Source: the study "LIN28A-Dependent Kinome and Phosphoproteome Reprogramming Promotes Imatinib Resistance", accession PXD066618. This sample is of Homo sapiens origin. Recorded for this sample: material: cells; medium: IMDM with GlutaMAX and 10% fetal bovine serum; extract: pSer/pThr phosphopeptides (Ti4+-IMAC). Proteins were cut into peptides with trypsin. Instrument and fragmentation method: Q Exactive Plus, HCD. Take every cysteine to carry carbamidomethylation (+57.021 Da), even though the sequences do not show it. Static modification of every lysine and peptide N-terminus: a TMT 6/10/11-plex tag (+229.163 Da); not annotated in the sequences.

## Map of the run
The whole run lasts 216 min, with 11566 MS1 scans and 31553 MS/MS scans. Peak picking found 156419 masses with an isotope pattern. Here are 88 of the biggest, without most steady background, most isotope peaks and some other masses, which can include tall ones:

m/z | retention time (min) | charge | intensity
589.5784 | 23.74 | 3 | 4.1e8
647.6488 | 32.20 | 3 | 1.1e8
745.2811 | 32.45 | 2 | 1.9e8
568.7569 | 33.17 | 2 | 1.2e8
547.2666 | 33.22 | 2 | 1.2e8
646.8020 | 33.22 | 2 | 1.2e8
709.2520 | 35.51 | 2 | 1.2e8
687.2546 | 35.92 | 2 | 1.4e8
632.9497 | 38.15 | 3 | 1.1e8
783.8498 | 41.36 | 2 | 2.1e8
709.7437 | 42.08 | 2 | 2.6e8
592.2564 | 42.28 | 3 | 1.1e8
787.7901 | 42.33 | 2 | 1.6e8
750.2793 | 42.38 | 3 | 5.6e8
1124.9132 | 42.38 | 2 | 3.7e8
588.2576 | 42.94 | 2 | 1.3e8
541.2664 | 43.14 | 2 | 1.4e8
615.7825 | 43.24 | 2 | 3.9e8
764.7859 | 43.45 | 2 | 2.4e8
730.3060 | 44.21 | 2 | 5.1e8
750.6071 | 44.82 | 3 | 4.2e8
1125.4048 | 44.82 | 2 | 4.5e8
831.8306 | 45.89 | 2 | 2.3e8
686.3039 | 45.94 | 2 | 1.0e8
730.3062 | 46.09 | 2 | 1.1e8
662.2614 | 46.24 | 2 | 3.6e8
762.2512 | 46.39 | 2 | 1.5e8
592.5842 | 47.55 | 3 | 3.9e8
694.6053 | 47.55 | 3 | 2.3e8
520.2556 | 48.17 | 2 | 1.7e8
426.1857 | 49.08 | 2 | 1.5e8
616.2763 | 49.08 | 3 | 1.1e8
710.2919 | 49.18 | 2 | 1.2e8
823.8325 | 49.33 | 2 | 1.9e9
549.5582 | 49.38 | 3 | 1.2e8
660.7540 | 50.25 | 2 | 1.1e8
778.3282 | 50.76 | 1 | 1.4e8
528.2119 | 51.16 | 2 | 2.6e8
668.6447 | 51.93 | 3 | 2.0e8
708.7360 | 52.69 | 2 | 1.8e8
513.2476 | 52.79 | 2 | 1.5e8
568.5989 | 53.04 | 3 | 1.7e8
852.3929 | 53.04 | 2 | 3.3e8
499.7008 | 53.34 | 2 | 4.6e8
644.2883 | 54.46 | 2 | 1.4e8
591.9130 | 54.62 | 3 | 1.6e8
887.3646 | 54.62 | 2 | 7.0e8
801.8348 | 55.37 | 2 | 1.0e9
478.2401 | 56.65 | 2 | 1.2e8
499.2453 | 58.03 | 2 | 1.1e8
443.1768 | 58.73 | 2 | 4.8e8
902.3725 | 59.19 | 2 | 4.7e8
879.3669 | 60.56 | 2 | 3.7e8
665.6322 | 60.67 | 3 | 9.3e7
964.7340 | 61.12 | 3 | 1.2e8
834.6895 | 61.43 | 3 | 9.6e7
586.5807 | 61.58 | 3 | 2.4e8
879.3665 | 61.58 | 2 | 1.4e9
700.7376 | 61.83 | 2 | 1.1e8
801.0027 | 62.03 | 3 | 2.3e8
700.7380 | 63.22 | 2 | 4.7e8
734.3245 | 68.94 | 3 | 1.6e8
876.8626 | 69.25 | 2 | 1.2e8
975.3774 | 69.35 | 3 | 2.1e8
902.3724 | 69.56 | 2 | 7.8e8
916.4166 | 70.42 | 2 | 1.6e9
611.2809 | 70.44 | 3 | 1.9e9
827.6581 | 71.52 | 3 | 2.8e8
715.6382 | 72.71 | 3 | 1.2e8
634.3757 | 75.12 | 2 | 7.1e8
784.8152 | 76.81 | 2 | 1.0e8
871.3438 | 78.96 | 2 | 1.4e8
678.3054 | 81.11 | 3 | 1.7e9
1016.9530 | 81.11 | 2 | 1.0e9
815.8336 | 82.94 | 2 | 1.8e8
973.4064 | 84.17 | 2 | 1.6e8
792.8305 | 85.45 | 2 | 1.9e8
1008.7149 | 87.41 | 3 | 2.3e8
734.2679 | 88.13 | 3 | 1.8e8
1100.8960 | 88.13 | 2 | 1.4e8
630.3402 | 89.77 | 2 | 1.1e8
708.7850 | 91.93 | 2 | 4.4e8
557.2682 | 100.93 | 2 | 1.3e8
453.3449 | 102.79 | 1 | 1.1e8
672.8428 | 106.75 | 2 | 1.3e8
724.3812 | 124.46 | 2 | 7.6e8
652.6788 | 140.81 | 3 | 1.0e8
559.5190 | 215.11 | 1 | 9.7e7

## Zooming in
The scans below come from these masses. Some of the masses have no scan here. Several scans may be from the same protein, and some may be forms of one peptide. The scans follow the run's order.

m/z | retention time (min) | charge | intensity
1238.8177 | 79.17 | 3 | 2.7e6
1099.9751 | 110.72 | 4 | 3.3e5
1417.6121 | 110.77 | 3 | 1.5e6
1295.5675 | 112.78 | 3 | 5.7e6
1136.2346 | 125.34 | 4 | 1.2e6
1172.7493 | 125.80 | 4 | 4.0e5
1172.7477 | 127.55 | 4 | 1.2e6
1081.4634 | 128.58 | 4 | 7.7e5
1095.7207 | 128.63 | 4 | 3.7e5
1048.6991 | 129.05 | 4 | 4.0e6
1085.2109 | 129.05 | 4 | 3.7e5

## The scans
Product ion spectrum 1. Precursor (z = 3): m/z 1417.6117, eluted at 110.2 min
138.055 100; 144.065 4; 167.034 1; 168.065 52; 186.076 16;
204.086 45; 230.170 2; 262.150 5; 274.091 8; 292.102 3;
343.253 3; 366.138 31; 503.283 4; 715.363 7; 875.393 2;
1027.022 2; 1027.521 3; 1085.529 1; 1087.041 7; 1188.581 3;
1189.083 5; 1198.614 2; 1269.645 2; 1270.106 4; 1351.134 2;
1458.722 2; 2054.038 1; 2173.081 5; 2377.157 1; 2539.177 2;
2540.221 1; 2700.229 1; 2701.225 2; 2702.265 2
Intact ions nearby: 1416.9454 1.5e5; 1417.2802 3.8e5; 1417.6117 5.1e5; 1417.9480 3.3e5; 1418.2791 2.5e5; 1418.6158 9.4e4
Putative peptide: LCPDCPLLAPLN[+2278.8092]DSR isolated at M+2
How sure: very likely
Fragment assignments: 138.06 HexNAc fragment oxonium, 144.07 HexNAc fragment oxonium, 168.07 HexNAc-2H2O oxonium, 186.08 HexNAc-H2O oxonium, 204.09 HexNAc oxonium, 230.17 tag ion, 262.15 y2, 274.09 NeuAc-H2O oxonium, 292.10 NeuAc oxonium, 343.25 b1, 366.14 HexHexNAc oxonium, 503.28 b2, 715.36 b4, 875.39 b5, 1085.53 b7, 1087.04 Y1++, 1188.58 Y2++, 1189.08 Y2++ isotope, 1198.61 b8, 1269.65 b9, 2173.08 Y1

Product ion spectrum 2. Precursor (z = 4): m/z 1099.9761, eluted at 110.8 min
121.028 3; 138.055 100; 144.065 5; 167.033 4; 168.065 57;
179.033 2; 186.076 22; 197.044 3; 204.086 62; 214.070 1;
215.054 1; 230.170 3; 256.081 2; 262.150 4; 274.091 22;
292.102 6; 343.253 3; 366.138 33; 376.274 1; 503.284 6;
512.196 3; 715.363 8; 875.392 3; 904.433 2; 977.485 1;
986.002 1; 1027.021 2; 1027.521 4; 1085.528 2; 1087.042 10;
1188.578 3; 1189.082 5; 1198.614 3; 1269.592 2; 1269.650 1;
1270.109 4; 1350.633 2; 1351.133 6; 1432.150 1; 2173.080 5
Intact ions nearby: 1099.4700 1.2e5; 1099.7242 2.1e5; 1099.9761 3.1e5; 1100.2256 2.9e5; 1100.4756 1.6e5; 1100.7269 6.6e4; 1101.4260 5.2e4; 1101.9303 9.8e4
Putative peptide: LCPDCPLLAPLN[+2424.8671]DSR isolated at M+2
How sure: very likely
Fragment assignments: 138.06 HexNAc fragment oxonium, 144.07 HexNAc fragment oxonium, 168.07 HexNAc-2H2O oxonium, 186.08 HexNAc-H2O oxonium, 204.09 HexNAc oxonium, 230.17 tag ion, 262.15 y2, 274.09 NeuAc-H2O oxonium, 292.10 NeuAc oxonium, 343.25 b1, 366.14 HexHexNAc oxonium, 503.28 b2, 512.20 HexHexNAcFuc oxonium, 715.36 b4, 875.39 b5, 1085.53 b7, 1087.04 Y1++, 1188.58 Y2++, 1189.08 Y2++ isotope, 1198.61 b8, 1269.65 b9, 1350.63 Y4++, 1351.13 Y4++ isotope, 2173.08 Y1

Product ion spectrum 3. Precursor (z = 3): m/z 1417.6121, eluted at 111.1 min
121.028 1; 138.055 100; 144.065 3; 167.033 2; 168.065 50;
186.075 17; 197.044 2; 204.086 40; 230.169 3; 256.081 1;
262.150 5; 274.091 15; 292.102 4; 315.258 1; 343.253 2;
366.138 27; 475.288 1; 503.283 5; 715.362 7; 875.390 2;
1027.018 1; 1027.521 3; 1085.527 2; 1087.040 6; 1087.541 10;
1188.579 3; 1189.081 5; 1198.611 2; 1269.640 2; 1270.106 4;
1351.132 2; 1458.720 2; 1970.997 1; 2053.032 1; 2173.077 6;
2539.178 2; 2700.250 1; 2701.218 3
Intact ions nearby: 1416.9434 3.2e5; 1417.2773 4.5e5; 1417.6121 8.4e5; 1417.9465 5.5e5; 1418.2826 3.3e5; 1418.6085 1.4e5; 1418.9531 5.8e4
Putative peptide: LCPDCPLLAPLN[+2278.8092]DSR isolated at M+2
How sure: very likely
Fragment assignments: 138.06 HexNAc fragment oxonium, 144.07 HexNAc fragment oxonium, 168.07 HexNAc-2H2O oxonium, 186.08 HexNAc-H2O oxonium, 204.09 HexNAc oxonium, 230.17 tag ion, 262.15 y2, 274.09 NeuAc-H2O oxonium, 292.10 NeuAc oxonium, 315.26 a1, 343.25 b1, 366.14 HexHexNAc oxonium, 475.29 a2, 503.28 b2, 715.36 b4, 875.39 b5, 1085.53 b7, 1087.04 Y1++, 1087.54 Y1++ isotope, 1188.58 Y2++, 1189.08 Y2++ isotope, 1198.61 b8, 1269.64 b9, 2173.08 Y1, 2700.25 Y4

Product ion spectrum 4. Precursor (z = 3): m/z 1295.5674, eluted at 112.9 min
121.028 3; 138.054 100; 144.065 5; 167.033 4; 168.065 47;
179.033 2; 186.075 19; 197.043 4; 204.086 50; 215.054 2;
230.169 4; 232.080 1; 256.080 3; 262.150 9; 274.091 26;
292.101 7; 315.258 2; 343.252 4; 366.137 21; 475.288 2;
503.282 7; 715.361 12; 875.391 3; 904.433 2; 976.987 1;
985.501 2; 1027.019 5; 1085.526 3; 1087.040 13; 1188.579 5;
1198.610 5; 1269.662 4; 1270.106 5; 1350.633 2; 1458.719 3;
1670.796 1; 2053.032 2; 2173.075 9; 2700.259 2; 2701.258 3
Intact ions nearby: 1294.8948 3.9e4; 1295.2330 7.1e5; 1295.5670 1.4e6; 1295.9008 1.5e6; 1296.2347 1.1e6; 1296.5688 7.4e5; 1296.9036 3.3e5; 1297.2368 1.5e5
Putative peptide: LCPDCPLLAPLN[+1913.6770]DSR isolated at M+1
How sure: very likely
Fragment assignments: 138.05 HexNAc fragment oxonium, 144.07 HexNAc fragment oxonium, 168.07 HexNAc-2H2O oxonium, 186.08 HexNAc-H2O oxonium, 204.09 HexNAc oxonium, 230.17 tag ion, 262.15 y2, 274.09 NeuAc-H2O oxonium, 292.10 NeuAc oxonium, 315.26 a1, 343.25 b1, 366.14 HexHexNAc oxonium, 475.29 a2, 503.28 b2, 715.36 b4, 875.39 b5, 985.50 Y0++, 1085.53 b7, 1087.04 Y1++, 1188.58 Y2++, 1198.61 b8, 1350.63 Y4++, 2173.08 Y1, 2700.26 Y4, 2701.26 Y4 isotope

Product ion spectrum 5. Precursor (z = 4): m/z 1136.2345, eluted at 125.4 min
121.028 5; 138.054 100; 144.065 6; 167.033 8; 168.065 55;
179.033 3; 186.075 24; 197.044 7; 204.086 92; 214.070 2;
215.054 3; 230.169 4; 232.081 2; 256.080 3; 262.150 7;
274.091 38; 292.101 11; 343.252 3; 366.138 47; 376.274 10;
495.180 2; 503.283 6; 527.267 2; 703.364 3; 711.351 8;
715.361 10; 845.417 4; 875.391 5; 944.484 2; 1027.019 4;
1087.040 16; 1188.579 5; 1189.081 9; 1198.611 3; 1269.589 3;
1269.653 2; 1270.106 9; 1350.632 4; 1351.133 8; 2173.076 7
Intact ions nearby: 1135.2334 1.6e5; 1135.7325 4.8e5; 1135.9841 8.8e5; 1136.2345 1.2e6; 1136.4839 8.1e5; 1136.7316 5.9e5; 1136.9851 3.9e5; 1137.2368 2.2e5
Putative peptide: LCPDCPLLAPLN[+2569.9046]DSR isolated at M+2
How sure: very likely
Fragment assignments: 138.05 HexNAc fragment oxonium, 144.07 HexNAc fragment oxonium, 168.07 HexNAc-2H2O oxonium, 186.08 HexNAc-H2O oxonium, 204.09 HexNAc oxonium, 230.17 tag ion, 262.15 y2, 274.09 NeuAc-H2O oxonium, 292.10 NeuAc oxonium, 343.25 b1, 366.14 HexHexNAc oxonium, 503.28 b2, 715.36 b4, 875.39 b5, 1087.04 Y1++, 1188.58 Y2++, 1189.08 Y2++ isotope, 1198.61 b8, 1269.65 b9, 1350.63 Y4++, 1351.13 Y4++ isotope, 2173.08 Y1

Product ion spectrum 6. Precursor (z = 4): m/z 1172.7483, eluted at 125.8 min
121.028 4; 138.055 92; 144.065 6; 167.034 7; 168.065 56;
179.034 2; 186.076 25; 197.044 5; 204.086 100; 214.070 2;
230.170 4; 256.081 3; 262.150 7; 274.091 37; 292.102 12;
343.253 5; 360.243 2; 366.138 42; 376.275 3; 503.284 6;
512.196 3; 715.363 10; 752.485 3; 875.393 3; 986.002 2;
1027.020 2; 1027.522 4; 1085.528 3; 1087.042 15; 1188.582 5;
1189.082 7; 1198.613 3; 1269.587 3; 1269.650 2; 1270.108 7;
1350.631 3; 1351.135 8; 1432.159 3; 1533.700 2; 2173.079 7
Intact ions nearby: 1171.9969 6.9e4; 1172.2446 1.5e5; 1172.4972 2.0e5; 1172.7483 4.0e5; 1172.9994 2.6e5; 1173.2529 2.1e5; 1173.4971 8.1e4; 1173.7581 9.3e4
Putative peptide: LCPDCPLLAPLN[+2715.9626]DSR isolated at M+2
How sure: very likely
Fragment assignments: 138.06 HexNAc fragment oxonium, 144.07 HexNAc fragment oxonium, 168.07 HexNAc-2H2O oxonium, 186.08 HexNAc-H2O oxonium, 204.09 HexNAc oxonium, 230.17 tag ion, 262.15 y2, 274.09 NeuAc-H2O oxonium, 292.10 NeuAc oxonium, 343.25 b1, 366.14 HexHexNAc oxonium, 503.28 b2, 512.20 HexHexNAcFuc oxonium, 715.36 b4, 875.39 b5, 1085.53 b7, 1087.04 Y1++, 1188.58 Y2++, 1189.08 Y2++ isotope, 1198.61 b8, 1269.65 b9, 1350.63 Y4++, 1351.14 Y4++ isotope, 2173.08 Y1

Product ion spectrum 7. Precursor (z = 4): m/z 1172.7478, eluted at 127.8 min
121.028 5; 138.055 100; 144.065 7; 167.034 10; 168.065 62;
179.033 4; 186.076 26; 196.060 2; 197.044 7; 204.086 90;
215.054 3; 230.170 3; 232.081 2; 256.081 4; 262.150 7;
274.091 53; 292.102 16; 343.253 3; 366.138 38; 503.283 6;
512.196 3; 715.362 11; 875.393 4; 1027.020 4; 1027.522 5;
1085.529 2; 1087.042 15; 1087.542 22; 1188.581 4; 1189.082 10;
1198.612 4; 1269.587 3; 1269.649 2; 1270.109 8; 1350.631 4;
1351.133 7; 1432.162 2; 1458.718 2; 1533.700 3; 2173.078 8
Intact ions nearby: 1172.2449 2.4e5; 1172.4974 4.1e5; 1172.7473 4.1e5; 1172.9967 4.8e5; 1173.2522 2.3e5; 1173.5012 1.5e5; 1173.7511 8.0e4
Putative peptide: LCPDCPLLAPLN[+2715.9626]DSR isolated at M+2
How sure: very likely
Fragment assignments: 138.06 HexNAc fragment oxonium, 144.07 HexNAc fragment oxonium, 168.07 HexNAc-2H2O oxonium, 186.08 HexNAc-H2O oxonium, 204.09 HexNAc oxonium, 230.17 tag ion, 262.15 y2, 274.09 NeuAc-H2O oxonium, 292.10 NeuAc oxonium, 343.25 b1, 366.14 HexHexNAc oxonium, 503.28 b2, 512.20 HexHexNAcFuc oxonium, 715.36 b4, 875.39 b5, 1085.53 b7, 1087.04 Y1++, 1087.54 Y1++ isotope, 1188.58 Y2++, 1189.08 Y2++ isotope, 1198.61 b8, 1269.65 b9, 1350.63 Y4++, 1351.13 Y4++ isotope, 2173.08 Y1

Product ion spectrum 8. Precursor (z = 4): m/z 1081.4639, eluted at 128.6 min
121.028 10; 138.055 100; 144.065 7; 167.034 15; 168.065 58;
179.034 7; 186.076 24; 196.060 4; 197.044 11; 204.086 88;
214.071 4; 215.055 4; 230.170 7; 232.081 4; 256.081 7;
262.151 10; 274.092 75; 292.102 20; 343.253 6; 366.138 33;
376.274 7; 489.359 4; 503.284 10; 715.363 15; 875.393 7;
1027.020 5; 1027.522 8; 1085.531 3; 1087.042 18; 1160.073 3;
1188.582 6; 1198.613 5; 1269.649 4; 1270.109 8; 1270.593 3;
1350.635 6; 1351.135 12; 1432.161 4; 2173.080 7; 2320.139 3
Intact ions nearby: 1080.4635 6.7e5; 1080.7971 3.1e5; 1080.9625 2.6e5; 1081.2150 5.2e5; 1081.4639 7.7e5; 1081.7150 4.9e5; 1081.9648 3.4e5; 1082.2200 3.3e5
Putative peptide: LCPDCPLLAPLN[+2350.8304]DSR isolated at M+2
How sure: very likely
Fragment assignments: 138.06 HexNAc fragment oxonium, 144.07 HexNAc fragment oxonium, 168.07 HexNAc-2H2O oxonium, 186.08 HexNAc-H2O oxonium, 204.09 HexNAc oxonium, 230.17 tag ion, 262.15 y2, 274.09 NeuAc-H2O oxonium, 292.10 NeuAc oxonium, 343.25 b1, 366.14 HexHexNAc oxonium, 503.28 b2, 715.36 b4, 875.39 b5, 1085.53 b7, 1087.04 Y1++, 1160.07 Y1+Fuc++, 1188.58 Y2++, 1198.61 b8, 1269.65 b9, 1350.64 Y4++, 1351.14 Y4++ isotope, 2173.08 Y1

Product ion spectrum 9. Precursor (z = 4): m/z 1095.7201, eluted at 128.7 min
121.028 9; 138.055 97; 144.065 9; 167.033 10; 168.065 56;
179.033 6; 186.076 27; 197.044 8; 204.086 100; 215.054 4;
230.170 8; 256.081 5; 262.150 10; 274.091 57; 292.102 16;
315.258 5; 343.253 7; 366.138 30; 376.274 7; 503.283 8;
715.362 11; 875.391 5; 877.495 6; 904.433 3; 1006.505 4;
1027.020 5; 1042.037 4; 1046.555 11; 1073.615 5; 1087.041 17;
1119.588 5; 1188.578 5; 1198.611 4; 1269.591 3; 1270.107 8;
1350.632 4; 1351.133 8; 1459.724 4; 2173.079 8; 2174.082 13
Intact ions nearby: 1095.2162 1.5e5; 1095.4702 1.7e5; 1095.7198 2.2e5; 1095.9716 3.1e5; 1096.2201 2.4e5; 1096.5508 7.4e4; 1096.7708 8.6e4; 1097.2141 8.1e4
Putative peptide: LCPDCPLLAPLN[+2407.8518]DSR isolated at M+2
How sure: very likely
Fragment assignments: 138.06 HexNAc fragment oxonium, 144.07 HexNAc fragment oxonium, 168.07 HexNAc-2H2O oxonium, 186.08 HexNAc-H2O oxonium, 204.09 HexNAc oxonium, 230.17 tag ion, 262.15 y2, 274.09 NeuAc-H2O oxonium, 292.10 NeuAc oxonium, 315.26 a1, 343.25 b1, 366.14 HexHexNAc oxonium, 503.28 b2, 715.36 b4, 875.39 b5, 1087.04 Y1++, 1188.58 Y2++, 1198.61 b8, 1350.63 Y4++, 1351.13 Y4++ isotope, 2173.08 Y1, 2174.08 Y1 isotope

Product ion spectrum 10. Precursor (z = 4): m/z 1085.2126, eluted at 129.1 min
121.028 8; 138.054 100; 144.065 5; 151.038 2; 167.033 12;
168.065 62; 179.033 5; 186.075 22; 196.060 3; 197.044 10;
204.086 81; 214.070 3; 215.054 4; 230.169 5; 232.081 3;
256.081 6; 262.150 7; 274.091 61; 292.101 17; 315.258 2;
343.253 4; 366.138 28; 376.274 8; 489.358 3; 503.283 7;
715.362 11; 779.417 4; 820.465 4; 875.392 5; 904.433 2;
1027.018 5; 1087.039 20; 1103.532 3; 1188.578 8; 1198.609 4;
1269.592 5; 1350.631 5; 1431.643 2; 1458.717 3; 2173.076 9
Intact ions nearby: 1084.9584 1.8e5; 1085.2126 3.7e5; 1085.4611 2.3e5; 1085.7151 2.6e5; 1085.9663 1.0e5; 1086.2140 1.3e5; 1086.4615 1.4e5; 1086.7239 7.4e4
Putative peptide: LCPDCPLLAPLN[+2366.8253]DSR isolated at M+1
How sure: very likely
Fragment assignments: 138.05 HexNAc fragment oxonium, 144.07 HexNAc fragment oxonium, 168.07 HexNAc-2H2O oxonium, 186.08 HexNAc-H2O oxonium, 204.09 HexNAc oxonium, 230.17 tag ion, 262.15 y2, 274.09 NeuAc-H2O oxonium, 292.10 NeuAc oxonium, 315.26 a1, 343.25 b1, 366.14 HexHexNAc oxonium, 503.28 b2, 715.36 b4, 875.39 b5, 1087.04 Y1++, 1188.58 Y2++, 1198.61 b8, 1350.63 Y4++, 2173.08 Y1

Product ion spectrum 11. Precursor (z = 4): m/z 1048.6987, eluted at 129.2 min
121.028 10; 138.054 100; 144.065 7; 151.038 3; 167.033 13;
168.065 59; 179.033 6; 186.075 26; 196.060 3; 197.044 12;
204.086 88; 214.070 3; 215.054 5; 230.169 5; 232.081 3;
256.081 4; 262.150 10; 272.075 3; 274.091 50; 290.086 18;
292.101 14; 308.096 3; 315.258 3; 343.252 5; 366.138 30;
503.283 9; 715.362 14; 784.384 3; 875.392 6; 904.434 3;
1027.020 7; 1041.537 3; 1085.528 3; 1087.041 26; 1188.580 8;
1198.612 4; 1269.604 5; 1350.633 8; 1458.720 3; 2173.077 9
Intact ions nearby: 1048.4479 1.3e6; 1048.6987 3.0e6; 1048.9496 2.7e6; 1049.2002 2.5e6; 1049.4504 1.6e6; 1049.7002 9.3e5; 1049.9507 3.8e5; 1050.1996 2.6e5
Putative peptide: LCPDCPLLAPLN[+2220.7674]DSR isolated at M+1
How sure: very likely
Fragment assignments: 138.05 HexNAc fragment oxonium, 144.07 HexNAc fragment oxonium, 168.07 HexNAc-2H2O oxonium, 186.08 HexNAc-H2O oxonium, 204.09 HexNAc oxonium, 230.17 tag ion, 262.15 y2, 274.09 NeuAc-H2O oxonium, 290.09 NeuGc-H2O oxonium, 292.10 NeuAc oxonium, 308.10 NeuGc oxonium, 315.26 a1, 343.25 b1, 366.14 HexHexNAc oxonium, 503.28 b2, 715.36 b4, 875.39 b5, 1085.53 b7, 1087.04 Y1++, 1188.58 Y2++, 1198.61 b8, 1269.60 Y3++, 1350.63 Y4++, 2173.08 Y1

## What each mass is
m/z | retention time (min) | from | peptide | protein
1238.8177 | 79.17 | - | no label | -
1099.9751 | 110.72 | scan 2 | LCPDCPLLAPLN[+2424.8671]DSR isolated at M+2 | AHSG of Bos taurus, a contaminant
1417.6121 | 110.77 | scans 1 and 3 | LCPDCPLLAPLN[+2278.8092]DSR isolated at M+2 | AHSG of Bos taurus, a contaminant
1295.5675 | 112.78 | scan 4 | LCPDCPLLAPLN[+1913.6770]DSR isolated at M+1 | AHSG of Bos taurus, a contaminant
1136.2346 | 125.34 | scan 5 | LCPDCPLLAPLN[+2569.9046]DSR isolated at M+2 | AHSG of Bos taurus, a contaminant
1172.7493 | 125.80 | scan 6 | LCPDCPLLAPLN[+2715.9626]DSR isolated at M+2 | AHSG of Bos taurus, a contaminant
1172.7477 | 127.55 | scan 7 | LCPDCPLLAPLN[+2715.9626]DSR isolated at M+2 | AHSG of Bos taurus, a contaminant
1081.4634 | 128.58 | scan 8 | LCPDCPLLAPLN[+2350.8304]DSR isolated at M+2 | AHSG of Bos taurus, a contaminant
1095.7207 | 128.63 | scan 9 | LCPDCPLLAPLN[+2407.8518]DSR isolated at M+2 | AHSG of Bos taurus, a contaminant
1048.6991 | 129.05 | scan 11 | LCPDCPLLAPLN[+2220.7674]DSR isolated at M+1 | AHSG of Bos taurus, a contaminant
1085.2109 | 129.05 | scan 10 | LCPDCPLLAPLN[+2366.8253]DSR isolated at M+1 | AHSG of Bos taurus, a contaminant